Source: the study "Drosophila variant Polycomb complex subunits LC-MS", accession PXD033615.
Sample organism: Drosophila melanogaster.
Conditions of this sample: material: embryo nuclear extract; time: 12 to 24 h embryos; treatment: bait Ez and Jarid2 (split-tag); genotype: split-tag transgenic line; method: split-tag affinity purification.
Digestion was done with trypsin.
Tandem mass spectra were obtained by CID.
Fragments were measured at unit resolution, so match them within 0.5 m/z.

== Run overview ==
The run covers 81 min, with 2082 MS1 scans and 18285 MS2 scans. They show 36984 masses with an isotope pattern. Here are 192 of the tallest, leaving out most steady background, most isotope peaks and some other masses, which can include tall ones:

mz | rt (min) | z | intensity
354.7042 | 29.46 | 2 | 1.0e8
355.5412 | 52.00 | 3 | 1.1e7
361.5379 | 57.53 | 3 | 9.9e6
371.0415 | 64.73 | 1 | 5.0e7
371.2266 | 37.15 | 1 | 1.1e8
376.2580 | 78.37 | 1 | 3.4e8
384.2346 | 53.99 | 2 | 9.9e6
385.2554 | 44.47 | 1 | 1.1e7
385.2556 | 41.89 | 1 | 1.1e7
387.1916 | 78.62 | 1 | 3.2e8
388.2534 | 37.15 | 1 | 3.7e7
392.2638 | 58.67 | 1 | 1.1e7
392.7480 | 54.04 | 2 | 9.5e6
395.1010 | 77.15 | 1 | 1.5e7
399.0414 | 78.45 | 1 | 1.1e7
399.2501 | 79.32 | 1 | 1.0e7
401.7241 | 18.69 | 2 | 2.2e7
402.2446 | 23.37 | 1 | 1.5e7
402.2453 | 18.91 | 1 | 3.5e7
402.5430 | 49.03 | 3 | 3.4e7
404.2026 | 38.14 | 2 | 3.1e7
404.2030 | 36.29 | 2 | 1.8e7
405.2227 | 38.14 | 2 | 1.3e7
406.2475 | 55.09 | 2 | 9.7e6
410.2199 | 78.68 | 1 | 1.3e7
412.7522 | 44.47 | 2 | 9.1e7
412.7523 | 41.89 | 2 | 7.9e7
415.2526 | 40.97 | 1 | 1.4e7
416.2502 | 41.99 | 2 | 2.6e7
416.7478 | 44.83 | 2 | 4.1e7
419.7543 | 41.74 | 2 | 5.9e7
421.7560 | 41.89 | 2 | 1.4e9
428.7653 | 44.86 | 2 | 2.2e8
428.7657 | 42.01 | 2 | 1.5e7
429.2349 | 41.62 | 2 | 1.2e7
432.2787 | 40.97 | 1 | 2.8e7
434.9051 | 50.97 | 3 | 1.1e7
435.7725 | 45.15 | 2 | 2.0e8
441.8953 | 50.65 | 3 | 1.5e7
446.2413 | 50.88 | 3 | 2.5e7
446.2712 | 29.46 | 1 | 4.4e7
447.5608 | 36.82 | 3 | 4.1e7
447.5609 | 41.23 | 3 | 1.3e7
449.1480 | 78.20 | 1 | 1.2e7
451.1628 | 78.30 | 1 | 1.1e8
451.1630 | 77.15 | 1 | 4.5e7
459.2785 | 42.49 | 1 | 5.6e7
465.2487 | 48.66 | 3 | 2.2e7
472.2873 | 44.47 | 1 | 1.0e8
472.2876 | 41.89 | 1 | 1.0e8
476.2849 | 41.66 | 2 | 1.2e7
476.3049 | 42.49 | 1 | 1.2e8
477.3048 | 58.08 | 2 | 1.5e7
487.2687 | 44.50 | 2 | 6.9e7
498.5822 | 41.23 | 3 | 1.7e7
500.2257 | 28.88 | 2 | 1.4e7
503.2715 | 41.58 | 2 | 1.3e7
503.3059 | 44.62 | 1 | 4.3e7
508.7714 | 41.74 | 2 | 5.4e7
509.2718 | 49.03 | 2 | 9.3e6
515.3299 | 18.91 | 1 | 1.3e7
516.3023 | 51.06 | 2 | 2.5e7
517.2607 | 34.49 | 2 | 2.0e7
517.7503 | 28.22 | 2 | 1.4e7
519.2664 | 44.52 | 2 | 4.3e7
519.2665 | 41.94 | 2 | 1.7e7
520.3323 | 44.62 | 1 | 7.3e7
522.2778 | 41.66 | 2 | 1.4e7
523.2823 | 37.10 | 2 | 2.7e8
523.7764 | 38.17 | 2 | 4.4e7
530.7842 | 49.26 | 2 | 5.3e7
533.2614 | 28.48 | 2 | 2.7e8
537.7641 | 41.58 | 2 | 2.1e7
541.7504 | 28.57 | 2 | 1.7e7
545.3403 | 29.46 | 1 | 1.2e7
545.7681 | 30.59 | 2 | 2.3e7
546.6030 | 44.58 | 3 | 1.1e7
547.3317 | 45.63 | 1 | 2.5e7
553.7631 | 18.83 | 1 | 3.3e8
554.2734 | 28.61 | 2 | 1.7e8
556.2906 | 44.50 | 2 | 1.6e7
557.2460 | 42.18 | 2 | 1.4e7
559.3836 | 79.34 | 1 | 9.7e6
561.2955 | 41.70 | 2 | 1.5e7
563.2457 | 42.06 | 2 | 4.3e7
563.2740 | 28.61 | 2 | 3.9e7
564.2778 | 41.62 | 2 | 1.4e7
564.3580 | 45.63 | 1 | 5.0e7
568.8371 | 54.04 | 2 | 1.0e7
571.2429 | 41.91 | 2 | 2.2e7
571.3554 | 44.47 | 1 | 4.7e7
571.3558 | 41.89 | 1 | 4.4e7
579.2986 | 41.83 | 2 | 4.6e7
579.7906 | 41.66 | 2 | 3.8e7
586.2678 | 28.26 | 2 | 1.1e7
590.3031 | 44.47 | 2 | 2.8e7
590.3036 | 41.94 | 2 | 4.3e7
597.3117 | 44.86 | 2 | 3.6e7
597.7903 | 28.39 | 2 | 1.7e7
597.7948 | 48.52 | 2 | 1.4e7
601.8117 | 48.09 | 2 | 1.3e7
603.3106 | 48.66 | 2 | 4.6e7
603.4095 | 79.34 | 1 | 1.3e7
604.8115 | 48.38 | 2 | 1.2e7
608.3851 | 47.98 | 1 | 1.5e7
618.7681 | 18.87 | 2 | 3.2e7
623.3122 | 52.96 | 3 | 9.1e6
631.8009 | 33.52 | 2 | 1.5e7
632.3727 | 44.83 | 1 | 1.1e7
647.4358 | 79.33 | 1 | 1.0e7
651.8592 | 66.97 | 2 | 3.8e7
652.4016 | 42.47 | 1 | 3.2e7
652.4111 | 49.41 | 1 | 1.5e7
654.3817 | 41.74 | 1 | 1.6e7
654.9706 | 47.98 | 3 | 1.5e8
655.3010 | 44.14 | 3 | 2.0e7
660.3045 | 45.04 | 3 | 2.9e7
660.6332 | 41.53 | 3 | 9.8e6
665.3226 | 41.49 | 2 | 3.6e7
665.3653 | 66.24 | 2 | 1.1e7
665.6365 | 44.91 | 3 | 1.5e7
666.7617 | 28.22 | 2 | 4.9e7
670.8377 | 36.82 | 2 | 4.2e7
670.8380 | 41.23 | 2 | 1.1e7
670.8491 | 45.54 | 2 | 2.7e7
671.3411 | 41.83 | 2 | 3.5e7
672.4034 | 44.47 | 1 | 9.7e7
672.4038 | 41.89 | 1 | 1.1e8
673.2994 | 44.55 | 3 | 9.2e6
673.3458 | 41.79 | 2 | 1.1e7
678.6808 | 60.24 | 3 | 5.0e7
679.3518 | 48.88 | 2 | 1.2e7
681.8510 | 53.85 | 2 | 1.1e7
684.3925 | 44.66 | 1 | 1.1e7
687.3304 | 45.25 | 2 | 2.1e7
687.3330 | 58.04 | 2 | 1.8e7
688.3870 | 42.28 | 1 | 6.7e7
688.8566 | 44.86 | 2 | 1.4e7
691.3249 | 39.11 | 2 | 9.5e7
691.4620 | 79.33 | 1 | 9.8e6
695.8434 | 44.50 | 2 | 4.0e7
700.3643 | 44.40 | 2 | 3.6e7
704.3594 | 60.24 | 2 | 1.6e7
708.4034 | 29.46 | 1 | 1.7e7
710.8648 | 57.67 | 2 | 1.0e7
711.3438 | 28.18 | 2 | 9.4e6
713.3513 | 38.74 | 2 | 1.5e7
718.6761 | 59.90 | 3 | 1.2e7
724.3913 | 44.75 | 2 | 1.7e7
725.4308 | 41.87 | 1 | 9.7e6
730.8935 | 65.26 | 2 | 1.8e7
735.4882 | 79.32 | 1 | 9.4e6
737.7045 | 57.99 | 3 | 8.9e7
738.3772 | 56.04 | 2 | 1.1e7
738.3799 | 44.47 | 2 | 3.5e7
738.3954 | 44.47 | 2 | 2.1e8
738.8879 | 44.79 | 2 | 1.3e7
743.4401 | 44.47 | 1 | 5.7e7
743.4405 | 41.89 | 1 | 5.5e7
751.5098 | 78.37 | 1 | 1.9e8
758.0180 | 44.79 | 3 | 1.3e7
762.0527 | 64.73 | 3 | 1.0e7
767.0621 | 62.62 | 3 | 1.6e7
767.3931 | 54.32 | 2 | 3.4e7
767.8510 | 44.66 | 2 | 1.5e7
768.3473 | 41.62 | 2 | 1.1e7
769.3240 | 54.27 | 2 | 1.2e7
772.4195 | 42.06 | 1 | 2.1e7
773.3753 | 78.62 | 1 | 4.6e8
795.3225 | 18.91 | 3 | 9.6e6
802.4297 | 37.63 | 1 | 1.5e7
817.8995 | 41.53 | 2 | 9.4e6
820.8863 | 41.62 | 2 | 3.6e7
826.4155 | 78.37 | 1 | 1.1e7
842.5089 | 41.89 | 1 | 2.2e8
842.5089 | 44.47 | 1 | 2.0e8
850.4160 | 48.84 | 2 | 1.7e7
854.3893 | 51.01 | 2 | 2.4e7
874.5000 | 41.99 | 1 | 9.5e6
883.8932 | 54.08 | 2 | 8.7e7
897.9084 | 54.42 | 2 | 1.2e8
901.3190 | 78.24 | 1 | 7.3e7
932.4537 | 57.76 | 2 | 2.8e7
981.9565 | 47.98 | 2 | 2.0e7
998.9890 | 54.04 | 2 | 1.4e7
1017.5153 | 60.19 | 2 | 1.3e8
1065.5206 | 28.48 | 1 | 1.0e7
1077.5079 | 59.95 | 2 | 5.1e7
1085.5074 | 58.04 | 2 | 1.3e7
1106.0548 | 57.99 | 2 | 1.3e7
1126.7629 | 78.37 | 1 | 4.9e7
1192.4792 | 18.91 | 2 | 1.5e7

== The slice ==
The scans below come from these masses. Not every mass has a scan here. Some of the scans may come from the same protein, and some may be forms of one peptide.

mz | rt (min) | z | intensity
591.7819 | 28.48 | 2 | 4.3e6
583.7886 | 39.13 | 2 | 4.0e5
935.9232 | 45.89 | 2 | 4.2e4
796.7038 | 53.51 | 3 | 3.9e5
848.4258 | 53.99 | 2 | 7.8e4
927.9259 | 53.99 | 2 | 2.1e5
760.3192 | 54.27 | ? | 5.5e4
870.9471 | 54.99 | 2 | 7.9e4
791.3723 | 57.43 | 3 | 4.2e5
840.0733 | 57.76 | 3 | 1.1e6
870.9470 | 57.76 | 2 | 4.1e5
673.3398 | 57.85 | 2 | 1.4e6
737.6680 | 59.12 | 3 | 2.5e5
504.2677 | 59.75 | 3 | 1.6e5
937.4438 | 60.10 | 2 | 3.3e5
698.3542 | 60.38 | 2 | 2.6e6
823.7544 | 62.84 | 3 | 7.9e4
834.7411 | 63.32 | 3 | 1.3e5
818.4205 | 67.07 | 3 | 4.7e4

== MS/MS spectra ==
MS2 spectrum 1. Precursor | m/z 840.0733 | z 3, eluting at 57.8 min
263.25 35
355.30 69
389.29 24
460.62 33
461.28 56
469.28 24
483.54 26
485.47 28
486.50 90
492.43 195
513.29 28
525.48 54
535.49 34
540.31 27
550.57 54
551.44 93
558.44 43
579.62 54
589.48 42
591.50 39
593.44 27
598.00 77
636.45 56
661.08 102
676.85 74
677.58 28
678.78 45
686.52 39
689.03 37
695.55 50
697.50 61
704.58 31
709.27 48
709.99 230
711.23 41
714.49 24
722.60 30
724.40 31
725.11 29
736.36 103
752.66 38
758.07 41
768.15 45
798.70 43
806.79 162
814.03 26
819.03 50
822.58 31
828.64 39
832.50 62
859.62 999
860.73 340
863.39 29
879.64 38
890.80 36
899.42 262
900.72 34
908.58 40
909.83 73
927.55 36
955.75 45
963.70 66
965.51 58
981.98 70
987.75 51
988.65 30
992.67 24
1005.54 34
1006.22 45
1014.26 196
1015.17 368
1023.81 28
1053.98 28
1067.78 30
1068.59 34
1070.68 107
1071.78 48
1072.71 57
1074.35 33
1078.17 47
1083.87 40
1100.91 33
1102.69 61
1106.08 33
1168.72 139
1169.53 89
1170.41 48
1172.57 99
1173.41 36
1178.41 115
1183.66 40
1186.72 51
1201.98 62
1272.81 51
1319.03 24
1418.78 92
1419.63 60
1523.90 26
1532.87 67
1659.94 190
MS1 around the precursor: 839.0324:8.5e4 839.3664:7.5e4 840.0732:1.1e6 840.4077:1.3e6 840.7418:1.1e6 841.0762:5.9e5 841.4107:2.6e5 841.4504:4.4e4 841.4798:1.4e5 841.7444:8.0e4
Ion assignments: 535.49 y5; 859.62 y8; 987.75 y9; 1100.91 y10; 899.42 y16++; 963.70 y17++; 1014.26 y18++; 1070.68 y19++; 492.43 b5; 593.44 b6; 722.60 b7; 908.58 b9; 1418.78 b13; 709.99 b13++; 1659.94 b15; 1172.57 y21++ or a11; 860.73 y8 M+1; 988.65 y9 M+1; 1419.63 b13 M+1
Interpretation: SSGFITEGEYEAM[Oxidation]LQPLNSTSIK
Confidence: high, 99%

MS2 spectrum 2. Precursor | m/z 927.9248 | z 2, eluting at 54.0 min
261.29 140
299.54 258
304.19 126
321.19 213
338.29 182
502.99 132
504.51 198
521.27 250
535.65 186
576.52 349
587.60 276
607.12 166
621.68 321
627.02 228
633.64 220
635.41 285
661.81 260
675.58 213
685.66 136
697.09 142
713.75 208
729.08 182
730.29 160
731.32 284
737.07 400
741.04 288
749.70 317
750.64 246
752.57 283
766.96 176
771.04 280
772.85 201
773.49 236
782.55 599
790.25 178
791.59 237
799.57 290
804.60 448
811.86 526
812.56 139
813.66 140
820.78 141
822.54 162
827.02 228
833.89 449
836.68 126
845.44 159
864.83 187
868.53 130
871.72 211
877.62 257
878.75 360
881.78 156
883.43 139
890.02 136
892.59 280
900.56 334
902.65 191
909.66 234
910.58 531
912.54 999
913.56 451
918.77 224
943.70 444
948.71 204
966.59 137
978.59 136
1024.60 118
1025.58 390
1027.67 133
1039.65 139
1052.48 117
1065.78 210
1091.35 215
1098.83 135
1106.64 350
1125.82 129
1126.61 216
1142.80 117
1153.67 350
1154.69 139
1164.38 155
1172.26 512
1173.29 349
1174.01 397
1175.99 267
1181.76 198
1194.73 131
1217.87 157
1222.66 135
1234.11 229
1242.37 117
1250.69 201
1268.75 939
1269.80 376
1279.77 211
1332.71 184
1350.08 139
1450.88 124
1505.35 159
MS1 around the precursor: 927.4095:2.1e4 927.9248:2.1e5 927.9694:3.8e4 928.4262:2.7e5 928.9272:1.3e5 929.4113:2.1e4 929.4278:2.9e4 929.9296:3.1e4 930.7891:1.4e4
Ion assignments: 576.52 y5; 675.58 y6; 877.62 y8; 1024.60 y9; 1153.67 y10; 1268.75 y11; 587.60 b5; 978.59 b8; 1065.78 b9; 1279.77 b11; 773.49 y7-NH3; 1250.69 y11-H2O; 813.66 b7-H2O; 1154.69 y10 M+1; 1269.80 y11 M+1
Interpretation: TIQMIDEFSDVNEGEK
Confidence: high, 99%

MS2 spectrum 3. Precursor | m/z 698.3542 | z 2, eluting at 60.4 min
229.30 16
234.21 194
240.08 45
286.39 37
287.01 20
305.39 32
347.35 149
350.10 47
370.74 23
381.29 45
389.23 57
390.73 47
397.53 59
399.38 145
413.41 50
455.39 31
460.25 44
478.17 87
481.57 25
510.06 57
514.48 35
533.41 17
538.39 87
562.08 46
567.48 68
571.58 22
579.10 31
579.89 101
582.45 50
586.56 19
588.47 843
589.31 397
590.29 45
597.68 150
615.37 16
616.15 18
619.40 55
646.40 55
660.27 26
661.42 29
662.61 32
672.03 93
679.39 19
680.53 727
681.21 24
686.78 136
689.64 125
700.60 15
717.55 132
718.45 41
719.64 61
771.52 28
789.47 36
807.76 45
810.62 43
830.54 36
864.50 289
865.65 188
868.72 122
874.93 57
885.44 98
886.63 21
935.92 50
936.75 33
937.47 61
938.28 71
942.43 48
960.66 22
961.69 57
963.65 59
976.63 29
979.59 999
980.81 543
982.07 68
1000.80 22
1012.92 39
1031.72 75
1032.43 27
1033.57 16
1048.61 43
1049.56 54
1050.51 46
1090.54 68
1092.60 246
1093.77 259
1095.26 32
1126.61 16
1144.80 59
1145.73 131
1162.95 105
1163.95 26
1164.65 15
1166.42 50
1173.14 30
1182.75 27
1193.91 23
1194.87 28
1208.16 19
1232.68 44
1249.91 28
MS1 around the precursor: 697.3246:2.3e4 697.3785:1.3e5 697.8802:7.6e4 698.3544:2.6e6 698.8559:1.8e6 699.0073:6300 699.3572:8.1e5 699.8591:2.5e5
Ion assignments: 234.21 y2; 347.35 y3; 460.25 y4; 717.55 y6; 864.50 y7; 979.59 y8; 1092.60 y9; 597.68 y10++; 679.39 b6; 1049.56 b9; 588.47 y10-H2O++; 399.38 b4-H2O; 661.42 b6-H2O; 789.47 b7-H2O; 1032.43 b9-NH3; 1145.73 b10-NH3; 1232.68 b11-NH3; 389.23 a4; 689.64 precursor-H2O++; 718.45 y6 M+1; 865.65 y7 M+1; 1033.57 b9-NH3 M+1
Interpretation: DSTLDFQELLSK
Confidence: high, 99%

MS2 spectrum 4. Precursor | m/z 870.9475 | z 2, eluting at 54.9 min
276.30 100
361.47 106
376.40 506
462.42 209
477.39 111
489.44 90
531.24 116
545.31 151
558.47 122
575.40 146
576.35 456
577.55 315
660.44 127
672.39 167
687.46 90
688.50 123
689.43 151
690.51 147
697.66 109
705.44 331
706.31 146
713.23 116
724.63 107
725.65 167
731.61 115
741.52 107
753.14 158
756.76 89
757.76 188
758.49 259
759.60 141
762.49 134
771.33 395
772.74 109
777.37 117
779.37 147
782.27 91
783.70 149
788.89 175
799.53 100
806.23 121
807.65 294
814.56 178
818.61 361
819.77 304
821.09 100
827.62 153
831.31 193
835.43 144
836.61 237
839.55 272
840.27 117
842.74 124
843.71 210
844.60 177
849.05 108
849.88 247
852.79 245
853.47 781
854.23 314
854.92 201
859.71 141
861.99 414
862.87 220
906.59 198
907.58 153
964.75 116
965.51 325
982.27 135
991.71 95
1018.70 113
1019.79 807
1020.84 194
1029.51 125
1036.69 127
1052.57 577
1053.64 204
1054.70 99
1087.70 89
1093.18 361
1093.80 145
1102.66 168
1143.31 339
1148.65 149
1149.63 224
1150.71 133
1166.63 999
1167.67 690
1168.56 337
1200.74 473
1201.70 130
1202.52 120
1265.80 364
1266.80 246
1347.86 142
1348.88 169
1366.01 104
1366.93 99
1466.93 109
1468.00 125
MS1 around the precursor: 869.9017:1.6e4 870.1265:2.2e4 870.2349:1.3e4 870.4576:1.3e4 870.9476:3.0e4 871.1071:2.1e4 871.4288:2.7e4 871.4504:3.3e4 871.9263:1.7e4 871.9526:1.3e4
Ion assignments: 376.40 y3; 489.44 y4; 576.35 y5; 705.44 y6; 818.61 y7; 965.51 y8; 1052.57 y9; 1166.63 y10; 1265.80 y11; 771.33 y13++; 814.56 y14++; 575.40 b5; 689.43 b6; 1036.69 b9; 687.46 y6-H2O; 1149.63 y10-NH3; 672.39 b6-NH3; 758.49 b7-H2O; 1148.65 y10-H2O or b10-NH3; 861.99 precursor-H2O++; 706.31 y6 M+1; 759.60 b7-H2O M+1; 1053.64 y9 M+1; 1150.71 y10-NH3 M+1; 1167.67 y10 M+1; 1266.80 y11 M+1
Interpretation: ISFQVNSM[Oxidation]LESITQK
Confidence: high, 99%

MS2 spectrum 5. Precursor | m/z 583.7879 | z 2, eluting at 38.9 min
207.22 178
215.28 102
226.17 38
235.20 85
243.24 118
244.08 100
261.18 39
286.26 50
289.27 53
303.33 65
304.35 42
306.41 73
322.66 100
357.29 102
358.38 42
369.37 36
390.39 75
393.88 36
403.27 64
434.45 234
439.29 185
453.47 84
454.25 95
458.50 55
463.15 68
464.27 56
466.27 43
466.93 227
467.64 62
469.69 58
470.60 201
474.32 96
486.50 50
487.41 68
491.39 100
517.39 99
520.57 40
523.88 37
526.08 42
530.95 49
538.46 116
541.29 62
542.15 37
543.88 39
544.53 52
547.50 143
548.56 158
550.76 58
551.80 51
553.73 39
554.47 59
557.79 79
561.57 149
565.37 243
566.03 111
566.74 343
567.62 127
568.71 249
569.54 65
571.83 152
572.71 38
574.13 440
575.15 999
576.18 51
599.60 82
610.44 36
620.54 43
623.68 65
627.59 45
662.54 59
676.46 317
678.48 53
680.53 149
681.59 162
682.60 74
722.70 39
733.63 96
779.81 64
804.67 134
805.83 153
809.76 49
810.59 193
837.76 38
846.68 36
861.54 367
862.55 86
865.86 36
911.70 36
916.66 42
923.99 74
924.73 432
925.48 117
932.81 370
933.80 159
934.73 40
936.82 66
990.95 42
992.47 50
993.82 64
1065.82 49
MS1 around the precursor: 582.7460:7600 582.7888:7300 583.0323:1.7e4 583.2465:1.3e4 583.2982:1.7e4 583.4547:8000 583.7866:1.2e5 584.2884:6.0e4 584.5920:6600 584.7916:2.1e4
Ion assignments: 303.33 y2; 434.45 y3; 547.50 y4; 676.46 y5; 804.67 y6; 861.54 y7; 932.81 y8; 466.93 y8++; 235.20 b2; 306.41 b3; 491.39 b5; 620.54 b6; 733.63 b7; 474.32 b5-NH3; 846.68 b8-H2O; 207.22 a2; 575.15 precursor-H2O++; 862.55 y7 M+1; 933.80 y8 M+1
Interpretation: YAAGQELMQR
Confidence: high, 99%

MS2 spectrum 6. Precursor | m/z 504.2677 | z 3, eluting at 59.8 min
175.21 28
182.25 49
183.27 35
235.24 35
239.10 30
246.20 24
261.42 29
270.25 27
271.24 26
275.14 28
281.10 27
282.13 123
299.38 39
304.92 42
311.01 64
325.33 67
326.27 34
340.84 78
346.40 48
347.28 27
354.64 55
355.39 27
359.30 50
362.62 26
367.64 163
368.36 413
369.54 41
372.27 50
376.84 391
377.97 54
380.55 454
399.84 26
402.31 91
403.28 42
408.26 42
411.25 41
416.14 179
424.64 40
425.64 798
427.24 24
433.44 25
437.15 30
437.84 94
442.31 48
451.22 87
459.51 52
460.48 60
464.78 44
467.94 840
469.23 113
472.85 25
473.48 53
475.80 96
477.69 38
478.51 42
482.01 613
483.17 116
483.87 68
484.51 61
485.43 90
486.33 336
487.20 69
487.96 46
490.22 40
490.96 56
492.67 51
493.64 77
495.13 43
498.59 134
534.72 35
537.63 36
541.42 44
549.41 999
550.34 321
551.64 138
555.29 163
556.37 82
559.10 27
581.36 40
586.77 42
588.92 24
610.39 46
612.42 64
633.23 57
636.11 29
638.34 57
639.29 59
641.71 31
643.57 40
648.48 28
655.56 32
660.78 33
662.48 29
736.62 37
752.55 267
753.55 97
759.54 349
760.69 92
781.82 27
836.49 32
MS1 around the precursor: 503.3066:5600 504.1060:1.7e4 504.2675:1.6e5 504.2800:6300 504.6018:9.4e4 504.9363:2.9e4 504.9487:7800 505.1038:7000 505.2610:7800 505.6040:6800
Ion assignments: 175.21 y1; 402.31 y3; 549.41 y4; 662.48 y5; 759.54 y6; 380.55 y6++; 408.26 b3; 638.34 b5; 752.55 b6; 376.84 b6++; 425.64 b7++; 482.01 b8++; 555.29 b9++; 498.59 precursor-H2O+++; 550.34 y4 M+1; 753.55 b6 M+1; 760.69 y6 M+1
Interpretation: NRHETNPIFLNR
Confidence: high, 99%

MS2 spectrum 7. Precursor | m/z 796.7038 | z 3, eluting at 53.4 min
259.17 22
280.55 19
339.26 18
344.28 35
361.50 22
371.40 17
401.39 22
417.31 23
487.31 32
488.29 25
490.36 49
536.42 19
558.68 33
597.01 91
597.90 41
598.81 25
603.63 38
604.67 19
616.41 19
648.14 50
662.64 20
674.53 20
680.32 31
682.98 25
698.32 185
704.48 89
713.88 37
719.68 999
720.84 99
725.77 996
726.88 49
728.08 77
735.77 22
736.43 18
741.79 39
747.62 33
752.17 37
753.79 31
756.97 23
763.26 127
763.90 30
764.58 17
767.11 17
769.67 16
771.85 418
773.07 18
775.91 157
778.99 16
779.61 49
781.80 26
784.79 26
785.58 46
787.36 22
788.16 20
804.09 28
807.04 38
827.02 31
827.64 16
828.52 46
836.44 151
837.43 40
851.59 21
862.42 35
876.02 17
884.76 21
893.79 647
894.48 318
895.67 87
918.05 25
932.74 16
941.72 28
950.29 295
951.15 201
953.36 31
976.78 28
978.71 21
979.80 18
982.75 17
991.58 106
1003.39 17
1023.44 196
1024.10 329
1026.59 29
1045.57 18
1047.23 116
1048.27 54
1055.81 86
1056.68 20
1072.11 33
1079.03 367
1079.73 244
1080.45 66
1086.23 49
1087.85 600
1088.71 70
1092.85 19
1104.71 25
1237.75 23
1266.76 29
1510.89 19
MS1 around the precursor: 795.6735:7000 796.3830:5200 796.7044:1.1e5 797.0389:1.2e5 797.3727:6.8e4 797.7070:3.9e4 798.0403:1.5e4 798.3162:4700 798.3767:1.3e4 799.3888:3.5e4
Ion assignments: 597.01 y10++; 698.32 y12++; 771.85 y13++; 893.79 y15++; 950.29 y16++; 1023.44 y17++; 1087.85 y18++; 725.77 y18+++; 763.26 y19+++; 991.58 b17++
Interpretation: TIQM[Oxidation]IDEFSDVNEGEKELM[Oxidation]K
Confidence: high, 99%

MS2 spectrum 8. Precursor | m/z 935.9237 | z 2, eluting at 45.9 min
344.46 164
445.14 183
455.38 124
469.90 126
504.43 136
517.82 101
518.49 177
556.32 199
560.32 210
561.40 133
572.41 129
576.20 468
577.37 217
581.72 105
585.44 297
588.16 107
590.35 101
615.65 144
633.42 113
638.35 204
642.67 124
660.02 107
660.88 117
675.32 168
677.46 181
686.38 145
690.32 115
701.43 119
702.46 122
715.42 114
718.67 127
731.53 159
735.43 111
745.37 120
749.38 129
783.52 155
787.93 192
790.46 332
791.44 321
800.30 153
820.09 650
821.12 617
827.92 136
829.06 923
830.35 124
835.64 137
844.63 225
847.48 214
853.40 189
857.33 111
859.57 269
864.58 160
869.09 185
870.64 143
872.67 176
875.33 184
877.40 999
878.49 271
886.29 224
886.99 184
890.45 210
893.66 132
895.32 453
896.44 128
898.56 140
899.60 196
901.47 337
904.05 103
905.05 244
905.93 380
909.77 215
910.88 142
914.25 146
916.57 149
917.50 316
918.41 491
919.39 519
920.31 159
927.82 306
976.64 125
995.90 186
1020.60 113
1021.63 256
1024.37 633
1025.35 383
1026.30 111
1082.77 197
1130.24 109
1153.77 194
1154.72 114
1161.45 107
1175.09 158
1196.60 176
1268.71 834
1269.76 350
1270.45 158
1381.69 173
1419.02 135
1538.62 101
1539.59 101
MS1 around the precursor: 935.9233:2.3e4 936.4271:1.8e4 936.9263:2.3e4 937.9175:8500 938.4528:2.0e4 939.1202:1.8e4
Against scan 2, the neutral mass is about 16.00 Da heavier. Recurring here: scan 2's y5, y6, y8, y9 and y11.
Ion assignments: 576.20 y5; 675.32 y6; 790.46 y7; 877.40 y8; 1024.37 y9; 1268.71 y11; 1381.69 y12; 829.06 y14++; 847.48 b7; 1196.60 b10; 1538.62 b13; 585.44 b5-H2O; 701.43 b6-NH3; 830.35 b7-NH3; 690.32 a6; 927.82 precursor-NH3++; 577.37 y5 M+1; 878.49 y8 M+1; 1025.35 y9 M+1; 1269.76 y11 M+1; 1539.59 b13 M+1
Interpretation: TIQM[Oxidation]IDEFSDVNEGEK
Confidence: high, 99%

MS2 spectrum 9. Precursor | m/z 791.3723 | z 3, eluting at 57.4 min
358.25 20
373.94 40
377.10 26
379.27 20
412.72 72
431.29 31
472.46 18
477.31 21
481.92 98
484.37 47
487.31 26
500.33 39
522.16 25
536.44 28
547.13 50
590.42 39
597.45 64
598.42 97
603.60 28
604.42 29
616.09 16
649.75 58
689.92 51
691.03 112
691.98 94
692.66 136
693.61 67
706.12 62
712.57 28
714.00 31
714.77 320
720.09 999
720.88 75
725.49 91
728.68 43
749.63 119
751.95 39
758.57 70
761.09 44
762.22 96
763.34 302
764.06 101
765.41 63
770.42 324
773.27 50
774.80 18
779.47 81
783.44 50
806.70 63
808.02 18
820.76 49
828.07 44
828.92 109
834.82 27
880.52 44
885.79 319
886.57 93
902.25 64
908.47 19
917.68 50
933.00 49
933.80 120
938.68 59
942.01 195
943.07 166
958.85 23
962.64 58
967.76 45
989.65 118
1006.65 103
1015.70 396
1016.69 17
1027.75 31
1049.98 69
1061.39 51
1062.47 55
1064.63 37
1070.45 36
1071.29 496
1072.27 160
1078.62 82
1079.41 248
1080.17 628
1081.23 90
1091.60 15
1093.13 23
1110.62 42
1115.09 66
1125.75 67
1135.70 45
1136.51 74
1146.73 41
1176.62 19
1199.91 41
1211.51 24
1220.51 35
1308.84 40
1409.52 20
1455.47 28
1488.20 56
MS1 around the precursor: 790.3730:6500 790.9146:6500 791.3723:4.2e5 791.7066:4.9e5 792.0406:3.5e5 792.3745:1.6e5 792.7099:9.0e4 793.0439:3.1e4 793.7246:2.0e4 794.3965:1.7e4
Compared with scan 7, this peptide measures about 15.99 Da lighter. Shifted by that mass, divided by the ion's charge: that scan's y12++ to 689.92, y15++ to 885.79, y16++ to 942.01, y17++ to 1015.70, y18++ to 1079.41.
Ion assignments: 1176.62 y10; 689.92 y12++; 763.34 y13++; 828.07 y14++; 885.79 y15++; 942.01 y16++; 1015.70 y17++; 1079.41 y18++; 720.09 y18+++; 1409.52 b12; 1006.65 y17-H2O++
Interpretation: TIQM[Oxidation]IDEFSDVNEGEKELMK
Confidence: high, 99%

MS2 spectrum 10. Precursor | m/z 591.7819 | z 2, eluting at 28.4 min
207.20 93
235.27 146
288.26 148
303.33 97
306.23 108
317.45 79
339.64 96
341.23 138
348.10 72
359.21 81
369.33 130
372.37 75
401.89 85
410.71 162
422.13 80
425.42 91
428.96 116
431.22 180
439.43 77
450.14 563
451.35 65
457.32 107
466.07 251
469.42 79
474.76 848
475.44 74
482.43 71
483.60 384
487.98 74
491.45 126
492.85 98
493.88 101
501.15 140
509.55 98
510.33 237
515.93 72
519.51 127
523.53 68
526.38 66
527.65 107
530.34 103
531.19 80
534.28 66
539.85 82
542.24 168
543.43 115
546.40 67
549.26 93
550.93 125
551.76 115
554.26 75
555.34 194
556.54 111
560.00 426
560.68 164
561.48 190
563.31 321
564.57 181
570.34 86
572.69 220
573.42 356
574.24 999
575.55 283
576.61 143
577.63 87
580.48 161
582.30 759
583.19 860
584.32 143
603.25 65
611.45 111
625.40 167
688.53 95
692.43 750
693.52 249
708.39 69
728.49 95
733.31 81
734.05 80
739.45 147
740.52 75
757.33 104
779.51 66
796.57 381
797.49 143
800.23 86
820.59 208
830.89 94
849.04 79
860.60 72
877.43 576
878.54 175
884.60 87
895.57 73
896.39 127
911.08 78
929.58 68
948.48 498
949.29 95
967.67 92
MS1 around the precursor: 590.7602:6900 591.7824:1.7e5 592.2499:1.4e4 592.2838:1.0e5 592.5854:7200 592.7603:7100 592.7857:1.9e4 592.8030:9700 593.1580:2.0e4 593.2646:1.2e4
Against scan 5, the neutral mass is about 15.99 Da heavier. Recurring here: that scan's b2, b3, b7 and y2. Moved by the same mass: that scan's y3 to 450.14, y4 to 563.31, y5 to 692.43, y7 to 877.43, y8 to 948.48.
Ion assignments: 303.33 y2; 450.14 y3; 563.31 y4; 692.43 y5; 410.71 y6++; 877.43 y7; 439.43 y7++; 948.48 y8; 474.76 y8++; 510.33 y9++; 235.27 b2; 306.23 b3; 733.31 b7; 603.25 b6-NH3; 207.20 a2; 583.19 precursor-H2O++; 693.52 y5 M+1; 878.54 y7 M+1; 949.29 y8 M+1
Interpretation: YAAGQELM[Oxidation]QR
Confidence: high, 99%

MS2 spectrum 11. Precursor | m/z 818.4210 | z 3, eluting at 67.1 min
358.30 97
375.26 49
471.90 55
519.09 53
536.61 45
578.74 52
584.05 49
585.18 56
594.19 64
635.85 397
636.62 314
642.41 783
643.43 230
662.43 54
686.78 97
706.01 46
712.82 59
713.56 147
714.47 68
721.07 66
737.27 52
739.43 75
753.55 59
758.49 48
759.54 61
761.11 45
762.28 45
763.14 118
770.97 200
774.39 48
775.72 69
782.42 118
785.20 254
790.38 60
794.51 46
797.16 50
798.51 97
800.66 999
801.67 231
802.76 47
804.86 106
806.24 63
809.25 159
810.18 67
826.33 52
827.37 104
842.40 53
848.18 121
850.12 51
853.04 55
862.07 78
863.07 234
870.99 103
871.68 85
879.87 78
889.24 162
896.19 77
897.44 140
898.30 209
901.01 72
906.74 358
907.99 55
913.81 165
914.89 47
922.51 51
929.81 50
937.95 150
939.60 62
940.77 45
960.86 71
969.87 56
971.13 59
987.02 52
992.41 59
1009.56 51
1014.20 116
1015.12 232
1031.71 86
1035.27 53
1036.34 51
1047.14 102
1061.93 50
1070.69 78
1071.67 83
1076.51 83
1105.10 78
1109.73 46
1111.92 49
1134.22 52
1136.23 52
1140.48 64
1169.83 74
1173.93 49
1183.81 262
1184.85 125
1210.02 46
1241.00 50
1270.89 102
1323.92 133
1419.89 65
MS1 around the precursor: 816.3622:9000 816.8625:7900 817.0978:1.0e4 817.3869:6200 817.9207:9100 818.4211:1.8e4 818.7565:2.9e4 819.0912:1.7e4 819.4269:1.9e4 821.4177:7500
Ion assignments: 642.41 y5; 713.56 y6; 800.66 y7; 913.81 y8; 1270.89 y11; 635.85 y11++; 1070.69 b9; 1183.81 b10; 770.97 b13++; 870.99 b15++; 906.74 b16++; 1076.51 b19++ or y19-H2O++; 643.43 y5 M+1; 714.47 y6 M+1; 801.67 y7 M+1; 914.89 y8 M+1; 1184.85 b10 M+1
Interpretation: FHLTLSNEQLPEMISAPELQR
Confidence: high, 99%

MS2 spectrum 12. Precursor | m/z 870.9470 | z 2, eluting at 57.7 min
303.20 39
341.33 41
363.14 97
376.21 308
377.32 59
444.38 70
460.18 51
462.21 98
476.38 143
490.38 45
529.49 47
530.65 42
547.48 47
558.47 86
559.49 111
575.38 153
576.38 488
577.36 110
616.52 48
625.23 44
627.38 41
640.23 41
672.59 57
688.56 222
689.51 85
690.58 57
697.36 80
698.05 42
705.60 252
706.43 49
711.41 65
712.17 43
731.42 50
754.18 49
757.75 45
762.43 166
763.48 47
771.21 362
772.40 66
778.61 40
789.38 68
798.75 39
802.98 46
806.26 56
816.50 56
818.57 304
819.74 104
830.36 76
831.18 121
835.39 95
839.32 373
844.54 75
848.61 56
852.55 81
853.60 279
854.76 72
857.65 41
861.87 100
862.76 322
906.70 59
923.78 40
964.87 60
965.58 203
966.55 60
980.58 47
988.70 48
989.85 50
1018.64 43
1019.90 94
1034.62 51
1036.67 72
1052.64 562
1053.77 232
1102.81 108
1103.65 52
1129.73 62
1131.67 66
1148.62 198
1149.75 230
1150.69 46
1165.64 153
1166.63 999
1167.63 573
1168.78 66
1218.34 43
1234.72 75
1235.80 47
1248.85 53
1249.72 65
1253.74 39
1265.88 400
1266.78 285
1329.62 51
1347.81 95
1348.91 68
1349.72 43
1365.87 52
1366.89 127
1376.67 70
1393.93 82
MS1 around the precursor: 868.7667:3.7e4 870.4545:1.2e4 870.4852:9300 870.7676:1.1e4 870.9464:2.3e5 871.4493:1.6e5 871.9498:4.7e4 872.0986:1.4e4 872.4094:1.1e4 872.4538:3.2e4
The same precursor as scan 4, but 3 min later. Shared peaks include scan 4's y5, y6, y7, y8, y9, y10, y11 and y13++.
Ion assignments: 376.21 y3; 576.38 y5; 705.60 y6; 818.57 y7; 965.58 y8; 1052.64 y9; 1166.63 y10; 1265.88 y11; 1393.93 y12; 697.36 y12++; 771.21 y13++; 476.38 b4; 575.38 b5; 1036.67 b9; 1165.64 b10; 1365.87 b12; 559.49 y5-NH3; 1034.62 y9-H2O; 1018.64 b9-H2O; 1234.72 b11-H2O; 1347.81 b12-H2O; 547.48 a5; 558.47 y5-H2O or b5-NH3; 688.56 y12-H2O++ or y6-NH3; 1148.62 b10-NH3 or y10-H2O; 861.87 precursor-H2O++; 377.32 y3 M+1; 577.36 y5 M+1; 706.43 y6 M+1; 819.74 y7 M+1; 966.55 y8 M+1; 1053.77 y9 M+1; 1167.63 y10 M+1; 1235.80 b11-H2O M+1; 1266.78 y11 M+1; 1348.91 b12-H2O M+1
Interpretation: ISFQVNSM[Oxidation]LESITQK
Confidence: high, 99%

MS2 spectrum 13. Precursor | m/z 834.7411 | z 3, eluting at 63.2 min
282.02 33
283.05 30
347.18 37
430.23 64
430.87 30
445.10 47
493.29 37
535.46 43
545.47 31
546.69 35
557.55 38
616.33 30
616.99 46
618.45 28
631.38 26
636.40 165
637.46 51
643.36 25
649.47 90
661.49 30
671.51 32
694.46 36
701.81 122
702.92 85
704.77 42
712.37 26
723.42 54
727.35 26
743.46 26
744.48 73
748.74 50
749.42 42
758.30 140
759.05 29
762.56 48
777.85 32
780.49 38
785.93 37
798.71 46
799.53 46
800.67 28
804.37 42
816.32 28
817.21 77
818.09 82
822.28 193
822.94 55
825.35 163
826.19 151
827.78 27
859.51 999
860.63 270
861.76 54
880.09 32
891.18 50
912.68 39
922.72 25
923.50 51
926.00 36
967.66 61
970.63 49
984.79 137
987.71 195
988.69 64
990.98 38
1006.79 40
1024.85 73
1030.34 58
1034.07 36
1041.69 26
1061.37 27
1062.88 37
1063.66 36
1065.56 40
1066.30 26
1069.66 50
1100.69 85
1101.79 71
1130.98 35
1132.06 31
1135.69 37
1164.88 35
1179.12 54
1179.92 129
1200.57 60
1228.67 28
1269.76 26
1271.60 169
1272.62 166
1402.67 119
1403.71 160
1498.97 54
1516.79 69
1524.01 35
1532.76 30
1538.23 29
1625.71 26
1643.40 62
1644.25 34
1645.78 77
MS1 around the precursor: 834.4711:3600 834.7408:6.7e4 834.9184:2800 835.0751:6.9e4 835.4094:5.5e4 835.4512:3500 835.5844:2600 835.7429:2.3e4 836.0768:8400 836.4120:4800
Compared with scan 1, this peptide measures about 16.00 Da lighter. Shared peaks include that scan's y5, y8, y9 and y10. Shifted by that mass, divided by the ion's charge: scan 1's b13 to 1402.67, b13++ to 701.81, y16++ to 891.18.
Ion assignments: 535.46 y5; 649.47 y6; 762.56 y7; 859.51 y8; 987.71 y9; 1100.69 y10; 891.18 y16++; 1200.57 b11; 1271.60 b12; 636.40 b12++; 1402.67 b13; 701.81 b13++; 758.30 b14++; 822.28 b15++; 984.79 b18++; 631.38 y6-H2O; 744.48 y7-H2O; 970.63 y9-NH3; 860.63 y8 M+1; 988.69 y9 M+1; 1101.79 y10 M+1; 1272.62 b12 M+1
Interpretation: SSGFITEGEYEAMLQPLNSTSIK
Confidence: high, 99%

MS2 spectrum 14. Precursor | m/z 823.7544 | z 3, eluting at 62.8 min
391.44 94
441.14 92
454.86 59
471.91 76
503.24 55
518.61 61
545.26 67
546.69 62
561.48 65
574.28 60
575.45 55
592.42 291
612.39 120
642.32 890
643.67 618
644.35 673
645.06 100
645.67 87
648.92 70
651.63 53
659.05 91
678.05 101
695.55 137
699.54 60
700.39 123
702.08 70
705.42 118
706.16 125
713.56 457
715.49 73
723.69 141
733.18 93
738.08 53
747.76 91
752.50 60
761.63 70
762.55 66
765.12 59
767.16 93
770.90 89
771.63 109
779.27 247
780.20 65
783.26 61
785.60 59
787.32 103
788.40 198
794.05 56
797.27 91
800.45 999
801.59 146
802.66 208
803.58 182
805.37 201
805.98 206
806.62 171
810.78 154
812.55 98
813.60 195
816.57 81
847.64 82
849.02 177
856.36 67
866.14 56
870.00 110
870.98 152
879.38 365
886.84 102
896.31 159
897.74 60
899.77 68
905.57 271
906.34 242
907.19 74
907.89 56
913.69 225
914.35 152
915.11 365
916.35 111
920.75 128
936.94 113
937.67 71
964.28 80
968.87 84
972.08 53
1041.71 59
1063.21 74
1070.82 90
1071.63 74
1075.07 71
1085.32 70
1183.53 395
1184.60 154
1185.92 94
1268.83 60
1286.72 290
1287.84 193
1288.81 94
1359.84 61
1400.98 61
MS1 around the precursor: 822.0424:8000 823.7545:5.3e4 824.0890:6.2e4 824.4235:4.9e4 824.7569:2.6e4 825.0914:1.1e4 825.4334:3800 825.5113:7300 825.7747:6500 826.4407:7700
Compared with scan 11, the neutral mass is about 16.00 Da heavier. The peaks in common include that scan's b10, y5, y6, y7 and y8. Moved by the same mass, divided by the ion's charge: that scan's b13++ to 779.27, b15++ to 879.38, y11 to 1286.72, y11++ to 643.67.
Ion assignments: 545.26 y4; 642.32 y5; 713.56 y6; 800.45 y7; 913.69 y8; 1286.72 y11; 643.67 y11++; 700.39 y12++; 612.39 b5; 699.54 b6; 813.60 b7; 471.91 b8++; 1183.53 b10; 592.42 b10++; 705.42 b12++; 779.27 b13++; 879.38 b15++; 695.55 y6-H2O; 870.00 b15-H2O++; 905.57 b16-H2O++; 801.59 y7 M+1; 1184.60 b10 M+1; 1287.84 y11 M+1
Interpretation: FHLTLSNEQLPEM[Oxidation]ISAPELQR
Confidence: high, 99%

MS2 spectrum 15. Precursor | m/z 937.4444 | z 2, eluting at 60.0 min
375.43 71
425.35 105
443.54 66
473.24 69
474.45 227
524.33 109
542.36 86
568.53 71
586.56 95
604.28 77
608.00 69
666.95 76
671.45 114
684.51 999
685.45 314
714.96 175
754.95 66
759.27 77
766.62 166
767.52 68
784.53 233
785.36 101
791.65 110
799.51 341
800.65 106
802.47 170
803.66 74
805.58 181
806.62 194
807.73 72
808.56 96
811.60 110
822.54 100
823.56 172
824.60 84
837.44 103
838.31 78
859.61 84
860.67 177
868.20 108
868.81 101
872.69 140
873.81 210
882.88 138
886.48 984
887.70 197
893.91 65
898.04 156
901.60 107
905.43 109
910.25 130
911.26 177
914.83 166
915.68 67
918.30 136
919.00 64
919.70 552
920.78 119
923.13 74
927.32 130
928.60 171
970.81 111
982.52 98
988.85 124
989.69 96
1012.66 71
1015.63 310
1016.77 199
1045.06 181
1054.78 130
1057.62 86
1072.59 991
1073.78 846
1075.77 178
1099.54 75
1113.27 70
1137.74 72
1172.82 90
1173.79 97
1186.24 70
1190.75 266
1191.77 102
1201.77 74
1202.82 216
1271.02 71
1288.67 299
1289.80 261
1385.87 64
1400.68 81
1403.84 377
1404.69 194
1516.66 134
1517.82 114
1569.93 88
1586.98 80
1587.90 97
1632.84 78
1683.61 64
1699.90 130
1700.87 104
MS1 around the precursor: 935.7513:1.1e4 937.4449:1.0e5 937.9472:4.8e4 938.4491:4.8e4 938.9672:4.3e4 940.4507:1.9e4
Ion assignments: 474.45 y3; 684.51 y5; 799.51 y6; 886.48 y7; 1015.63 y8; 1072.59 y9; 1201.77 y10; 1288.67 y11; 1403.84 y12; 1516.66 y13; 759.27 y13++; 586.56 b5; 802.47 b7; 859.61 b8; 1190.75 b11; 1400.68 b13; 1586.98 b14; 1699.90 b15; 1385.87 y12-H2O; 568.53 b5-H2O; 784.53 b7-H2O; 1057.62 b10-H2O; 443.54 a4; 928.60 precursor-H2O++; 685.45 y5 M+1; 785.36 b7-H2O M+1; 800.65 y6 M+1; 803.66 b7 M+1; 1016.77 y8 M+1; 1073.78 y9 M+1; 1191.77 b11 M+1; 1289.80 y11 M+1; 1404.69 y12 M+1; 1517.82 y13 M+1; 1587.90 b14 M+1; 1700.87 b15 M+1
Interpretation: ELDIDSEGESDPLWLR
Confidence: high, 99%

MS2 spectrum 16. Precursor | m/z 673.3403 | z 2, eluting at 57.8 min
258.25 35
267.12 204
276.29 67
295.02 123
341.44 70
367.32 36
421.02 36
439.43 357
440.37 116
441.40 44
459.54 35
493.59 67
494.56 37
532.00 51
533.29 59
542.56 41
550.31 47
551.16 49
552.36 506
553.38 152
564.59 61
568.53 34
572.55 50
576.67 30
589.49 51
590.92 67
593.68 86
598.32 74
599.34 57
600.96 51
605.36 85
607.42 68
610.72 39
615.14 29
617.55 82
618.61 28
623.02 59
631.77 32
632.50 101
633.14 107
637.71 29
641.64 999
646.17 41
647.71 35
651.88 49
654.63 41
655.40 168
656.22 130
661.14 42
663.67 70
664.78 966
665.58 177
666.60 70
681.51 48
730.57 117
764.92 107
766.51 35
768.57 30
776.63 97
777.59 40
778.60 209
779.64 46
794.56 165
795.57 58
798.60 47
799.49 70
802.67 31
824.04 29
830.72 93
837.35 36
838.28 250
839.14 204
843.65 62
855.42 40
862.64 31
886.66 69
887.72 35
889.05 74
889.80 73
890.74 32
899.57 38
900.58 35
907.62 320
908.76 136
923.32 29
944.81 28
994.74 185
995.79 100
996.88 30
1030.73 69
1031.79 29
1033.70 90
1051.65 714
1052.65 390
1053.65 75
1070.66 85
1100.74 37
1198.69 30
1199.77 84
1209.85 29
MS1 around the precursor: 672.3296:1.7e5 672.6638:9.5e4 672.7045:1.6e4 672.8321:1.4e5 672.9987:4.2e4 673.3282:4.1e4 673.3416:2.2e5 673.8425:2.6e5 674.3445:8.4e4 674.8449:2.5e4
Ion assignments: 276.29 y2; 552.36 y4; 778.60 y6; 907.62 y7; 994.74 y8; 1051.65 y9; 1198.69 y10; 295.02 b2; 681.51 b6; 794.56 b7; 1070.66 b9; 1199.77 b10; 258.25 y2-H2O; 1033.70 y9-H2O; 550.31 b5-H2O; 776.63 b7-H2O; 267.12 a2; 439.43 y3 or b4; 664.78 precursor-H2O++; 553.38 y4 M+1; 777.59 b7-H2O M+1; 779.64 y6 M+1; 795.57 b7 M+1; 908.76 y7 M+1; 995.79 y8 M+1; 1052.65 y9 M+1
Interpretation: M[Oxidation]FGSELILYEK
Confidence: high, 99%

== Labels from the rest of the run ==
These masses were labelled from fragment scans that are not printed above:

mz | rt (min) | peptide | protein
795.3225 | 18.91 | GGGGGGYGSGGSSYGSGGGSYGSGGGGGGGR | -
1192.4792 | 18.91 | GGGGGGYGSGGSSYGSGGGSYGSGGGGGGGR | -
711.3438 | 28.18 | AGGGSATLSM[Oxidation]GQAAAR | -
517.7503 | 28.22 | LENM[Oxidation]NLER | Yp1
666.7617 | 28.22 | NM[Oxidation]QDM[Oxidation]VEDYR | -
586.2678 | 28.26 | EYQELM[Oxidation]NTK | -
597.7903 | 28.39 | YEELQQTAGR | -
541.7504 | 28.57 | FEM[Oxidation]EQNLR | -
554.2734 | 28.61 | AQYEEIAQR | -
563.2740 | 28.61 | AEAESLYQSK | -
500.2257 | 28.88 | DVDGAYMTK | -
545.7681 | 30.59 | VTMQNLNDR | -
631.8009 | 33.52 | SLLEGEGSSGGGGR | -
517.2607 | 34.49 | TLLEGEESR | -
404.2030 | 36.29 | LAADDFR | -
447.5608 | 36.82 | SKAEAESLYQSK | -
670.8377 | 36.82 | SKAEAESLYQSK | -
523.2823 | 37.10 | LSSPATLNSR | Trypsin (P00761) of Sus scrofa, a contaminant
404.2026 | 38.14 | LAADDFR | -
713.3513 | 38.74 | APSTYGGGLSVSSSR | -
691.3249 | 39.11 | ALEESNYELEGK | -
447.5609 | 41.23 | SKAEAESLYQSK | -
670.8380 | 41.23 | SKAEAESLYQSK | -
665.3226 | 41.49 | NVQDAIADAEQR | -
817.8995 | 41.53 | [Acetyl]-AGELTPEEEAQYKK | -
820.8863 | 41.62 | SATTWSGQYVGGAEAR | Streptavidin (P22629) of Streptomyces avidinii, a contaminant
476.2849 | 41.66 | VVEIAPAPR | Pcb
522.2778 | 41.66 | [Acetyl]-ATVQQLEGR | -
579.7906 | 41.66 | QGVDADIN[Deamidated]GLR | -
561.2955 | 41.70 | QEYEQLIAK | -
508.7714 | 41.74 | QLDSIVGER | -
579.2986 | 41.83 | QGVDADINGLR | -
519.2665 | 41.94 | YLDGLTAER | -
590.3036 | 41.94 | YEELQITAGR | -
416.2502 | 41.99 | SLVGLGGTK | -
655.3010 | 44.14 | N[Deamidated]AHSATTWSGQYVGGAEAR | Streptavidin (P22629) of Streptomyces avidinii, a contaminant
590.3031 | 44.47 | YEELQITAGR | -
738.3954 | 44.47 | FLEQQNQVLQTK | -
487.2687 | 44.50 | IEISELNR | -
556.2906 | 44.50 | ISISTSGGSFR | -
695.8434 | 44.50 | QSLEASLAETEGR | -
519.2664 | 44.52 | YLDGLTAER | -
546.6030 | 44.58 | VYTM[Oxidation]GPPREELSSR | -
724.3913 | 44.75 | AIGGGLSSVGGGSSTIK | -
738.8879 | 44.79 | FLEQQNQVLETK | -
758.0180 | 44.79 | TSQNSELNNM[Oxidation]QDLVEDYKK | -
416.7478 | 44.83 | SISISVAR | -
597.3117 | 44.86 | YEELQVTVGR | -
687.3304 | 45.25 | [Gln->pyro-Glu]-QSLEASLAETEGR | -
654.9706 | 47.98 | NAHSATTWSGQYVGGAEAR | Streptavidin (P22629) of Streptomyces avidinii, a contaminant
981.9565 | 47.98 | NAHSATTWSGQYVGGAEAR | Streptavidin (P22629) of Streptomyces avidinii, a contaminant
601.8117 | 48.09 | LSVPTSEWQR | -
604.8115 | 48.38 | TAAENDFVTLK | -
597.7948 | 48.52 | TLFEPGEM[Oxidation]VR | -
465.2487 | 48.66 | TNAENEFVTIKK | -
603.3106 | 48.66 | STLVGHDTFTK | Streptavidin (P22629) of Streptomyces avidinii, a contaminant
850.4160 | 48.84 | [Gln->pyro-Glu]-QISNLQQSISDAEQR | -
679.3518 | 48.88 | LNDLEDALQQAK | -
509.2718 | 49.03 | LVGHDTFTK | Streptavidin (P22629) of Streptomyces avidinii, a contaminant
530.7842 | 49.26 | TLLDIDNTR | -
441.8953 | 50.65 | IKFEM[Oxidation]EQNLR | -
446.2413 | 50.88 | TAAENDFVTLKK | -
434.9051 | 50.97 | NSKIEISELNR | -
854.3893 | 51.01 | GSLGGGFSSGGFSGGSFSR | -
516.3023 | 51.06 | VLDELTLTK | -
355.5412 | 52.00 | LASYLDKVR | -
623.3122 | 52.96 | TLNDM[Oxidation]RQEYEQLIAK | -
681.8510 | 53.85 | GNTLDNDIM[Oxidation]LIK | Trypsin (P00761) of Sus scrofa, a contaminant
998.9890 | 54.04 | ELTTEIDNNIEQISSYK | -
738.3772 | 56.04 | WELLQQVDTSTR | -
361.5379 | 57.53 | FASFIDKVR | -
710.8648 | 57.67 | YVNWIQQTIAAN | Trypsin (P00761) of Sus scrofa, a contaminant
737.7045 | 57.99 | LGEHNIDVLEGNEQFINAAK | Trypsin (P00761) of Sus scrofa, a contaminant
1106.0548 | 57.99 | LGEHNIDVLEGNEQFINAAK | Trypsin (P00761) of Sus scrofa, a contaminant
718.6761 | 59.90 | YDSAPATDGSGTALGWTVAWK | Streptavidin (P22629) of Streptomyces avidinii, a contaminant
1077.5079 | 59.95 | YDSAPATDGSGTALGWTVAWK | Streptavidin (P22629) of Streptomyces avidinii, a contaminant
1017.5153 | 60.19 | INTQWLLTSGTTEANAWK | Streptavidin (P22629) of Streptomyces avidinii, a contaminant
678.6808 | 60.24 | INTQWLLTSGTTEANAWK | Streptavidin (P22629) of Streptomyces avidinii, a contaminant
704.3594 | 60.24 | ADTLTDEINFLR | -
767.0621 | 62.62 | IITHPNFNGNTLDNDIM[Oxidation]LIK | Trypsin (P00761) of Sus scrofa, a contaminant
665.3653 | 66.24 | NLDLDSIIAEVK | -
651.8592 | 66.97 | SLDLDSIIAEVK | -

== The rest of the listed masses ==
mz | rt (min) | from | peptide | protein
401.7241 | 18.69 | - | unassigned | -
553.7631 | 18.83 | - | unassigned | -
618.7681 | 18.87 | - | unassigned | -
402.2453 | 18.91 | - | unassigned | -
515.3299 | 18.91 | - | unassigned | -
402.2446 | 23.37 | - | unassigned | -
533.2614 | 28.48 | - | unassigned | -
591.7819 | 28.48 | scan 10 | YAAGQELM[Oxidation]QR | Su(z)12
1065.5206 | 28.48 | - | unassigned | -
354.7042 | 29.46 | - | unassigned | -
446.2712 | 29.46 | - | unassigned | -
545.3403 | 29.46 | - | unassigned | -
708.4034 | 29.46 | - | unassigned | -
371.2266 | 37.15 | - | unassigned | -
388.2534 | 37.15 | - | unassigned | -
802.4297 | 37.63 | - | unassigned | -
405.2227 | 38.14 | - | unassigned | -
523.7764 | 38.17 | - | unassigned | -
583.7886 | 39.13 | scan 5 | YAAGQELMQR | Su(z)12
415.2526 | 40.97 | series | probably a PEG-type polymer or detergent, one of a series 44.026 Da apart in neutral mass | -
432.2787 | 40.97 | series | probably a PEG-type polymer or detergent, one of a series 44.026 Da apart in neutral mass | -
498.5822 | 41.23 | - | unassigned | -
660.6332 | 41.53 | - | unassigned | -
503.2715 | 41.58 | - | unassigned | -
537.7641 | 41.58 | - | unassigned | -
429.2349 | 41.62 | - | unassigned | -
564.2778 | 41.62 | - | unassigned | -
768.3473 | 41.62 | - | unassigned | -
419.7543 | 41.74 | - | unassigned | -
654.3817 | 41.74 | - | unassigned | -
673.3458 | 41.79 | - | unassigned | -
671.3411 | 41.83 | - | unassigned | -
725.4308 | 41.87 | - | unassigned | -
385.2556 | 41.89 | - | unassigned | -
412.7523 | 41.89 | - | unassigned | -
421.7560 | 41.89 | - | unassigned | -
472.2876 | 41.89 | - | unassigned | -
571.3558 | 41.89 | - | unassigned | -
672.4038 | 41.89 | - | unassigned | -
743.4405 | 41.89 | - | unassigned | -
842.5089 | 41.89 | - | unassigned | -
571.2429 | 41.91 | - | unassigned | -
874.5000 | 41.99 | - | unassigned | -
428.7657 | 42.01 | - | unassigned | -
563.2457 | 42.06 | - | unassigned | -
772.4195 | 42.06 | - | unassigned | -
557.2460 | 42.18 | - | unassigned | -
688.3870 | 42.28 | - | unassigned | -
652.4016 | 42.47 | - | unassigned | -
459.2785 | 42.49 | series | probably a PEG-type polymer or detergent, one of a series 44.026 Da apart in neutral mass | -
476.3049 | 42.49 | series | probably a PEG-type polymer or detergent, one of a series 44.026 Da apart in neutral mass | -
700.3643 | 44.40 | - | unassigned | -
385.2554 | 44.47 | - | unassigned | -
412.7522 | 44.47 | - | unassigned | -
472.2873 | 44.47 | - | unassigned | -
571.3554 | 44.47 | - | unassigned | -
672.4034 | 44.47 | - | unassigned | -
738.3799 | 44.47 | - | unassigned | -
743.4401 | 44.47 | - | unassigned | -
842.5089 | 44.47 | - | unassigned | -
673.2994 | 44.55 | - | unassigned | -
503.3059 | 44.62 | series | probably a PEG-type polymer or detergent, one of a series 44.026 Da apart in neutral mass | -
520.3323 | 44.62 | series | probably a PEG-type polymer or detergent, one of a series 44.026 Da apart in neutral mass | -
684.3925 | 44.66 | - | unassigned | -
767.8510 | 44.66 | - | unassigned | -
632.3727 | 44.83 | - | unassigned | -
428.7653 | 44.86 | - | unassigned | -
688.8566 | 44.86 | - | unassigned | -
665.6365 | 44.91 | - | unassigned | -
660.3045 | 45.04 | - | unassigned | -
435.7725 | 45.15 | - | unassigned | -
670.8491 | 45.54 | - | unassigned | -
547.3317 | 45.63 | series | probably a PEG-type polymer or detergent, one of a series 44.026 Da apart in neutral mass | -
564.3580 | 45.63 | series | probably a PEG-type polymer or detergent, one of a series 44.026 Da apart in neutral mass | -
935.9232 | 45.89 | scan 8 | TIQM[Oxidation]IDEFSDVNEGEK | Su(z)12
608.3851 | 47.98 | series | probably a PEG-type polymer or detergent, one of a series 44.026 Da apart in neutral mass | -
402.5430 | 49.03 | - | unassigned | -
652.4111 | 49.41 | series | probably a PEG-type polymer or detergent, one of a series 44.026 Da apart in neutral mass | -
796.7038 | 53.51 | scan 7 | TIQM[Oxidation]IDEFSDVNEGEKELM[Oxidation]K | Su(z)12
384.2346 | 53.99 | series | probably a PEG-type polymer or detergent, one of a series 44.026 Da apart in neutral mass | -
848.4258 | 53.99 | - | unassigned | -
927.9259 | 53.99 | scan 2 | TIQMIDEFSDVNEGEK | Su(z)12
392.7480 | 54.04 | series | probably a PEG-type polymer or detergent, one of a series 44.026 Da apart in neutral mass | -
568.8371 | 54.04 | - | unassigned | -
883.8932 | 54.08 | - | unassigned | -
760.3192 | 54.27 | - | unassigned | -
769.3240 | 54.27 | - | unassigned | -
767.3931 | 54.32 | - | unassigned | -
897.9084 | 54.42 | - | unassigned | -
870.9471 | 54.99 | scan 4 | ISFQVNSM[Oxidation]LESITQK | Su(z)12
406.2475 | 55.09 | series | probably a PEG-type polymer or detergent, one of a series 44.026 Da apart in neutral mass | -
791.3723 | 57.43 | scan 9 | TIQM[Oxidation]IDEFSDVNEGEKELMK | Su(z)12
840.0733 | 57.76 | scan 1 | SSGFITEGEYEAM[Oxidation]LQPLNSTSIK | Su(z)12
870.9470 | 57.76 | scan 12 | ISFQVNSM[Oxidation]LESITQK | Su(z)12
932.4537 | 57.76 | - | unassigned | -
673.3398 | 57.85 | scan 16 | M[Oxidation]FGSELILYEK | Su(z)12
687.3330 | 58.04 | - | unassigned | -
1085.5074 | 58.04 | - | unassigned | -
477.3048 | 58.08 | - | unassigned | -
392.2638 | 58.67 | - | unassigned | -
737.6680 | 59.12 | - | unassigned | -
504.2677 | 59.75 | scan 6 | NRHETNPIFLNR | Su(z)12
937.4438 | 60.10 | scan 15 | ELDIDSEGESDPLWLR | Su(z)12
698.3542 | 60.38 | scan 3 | DSTLDFQELLSK | Su(z)12
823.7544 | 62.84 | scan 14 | FHLTLSNEQLPEM[Oxidation]ISAPELQR | Su(z)12
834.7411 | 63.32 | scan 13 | SSGFITEGEYEAMLQPLNSTSIK | Su(z)12
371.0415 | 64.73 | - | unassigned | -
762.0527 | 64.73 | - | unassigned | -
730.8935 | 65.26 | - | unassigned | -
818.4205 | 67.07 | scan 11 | FHLTLSNEQLPEMISAPELQR | Su(z)12
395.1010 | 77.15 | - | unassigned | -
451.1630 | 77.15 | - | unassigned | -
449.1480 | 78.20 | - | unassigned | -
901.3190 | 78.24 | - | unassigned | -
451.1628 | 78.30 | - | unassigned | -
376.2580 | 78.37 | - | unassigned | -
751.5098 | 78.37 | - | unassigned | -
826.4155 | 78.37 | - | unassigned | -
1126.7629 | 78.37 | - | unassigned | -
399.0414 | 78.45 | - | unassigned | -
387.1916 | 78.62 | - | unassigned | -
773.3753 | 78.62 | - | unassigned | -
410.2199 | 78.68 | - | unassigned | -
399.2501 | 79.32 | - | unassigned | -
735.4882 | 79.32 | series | probably a PEG-type polymer or detergent, one of a series 44.026 Da apart in neutral mass | -
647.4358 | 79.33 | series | probably a PEG-type polymer or detergent, one of a series 44.026 Da apart in neutral mass | -
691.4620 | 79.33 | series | probably a PEG-type polymer or detergent, one of a series 44.026 Da apart in neutral mass | -
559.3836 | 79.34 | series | probably a PEG-type polymer or detergent, one of a series 44.026 Da apart in neutral mass | -
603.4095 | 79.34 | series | probably a PEG-type polymer or detergent, one of a series 44.026 Da apart in neutral mass | -

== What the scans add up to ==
- Scans 1, 2, 3, 4, 5, 6, 7, 8, 9, 10, 11, 12, 13, 14, 15 and 16: 10 peptides of Polycomb protein Su(z)12 (Su(z)12, Q9NJG9). These scans cover residues 74-85, 102-116, 177-188, 256-289, 323-343, 542-557, 560-579 and 652-661 of its 900 residues.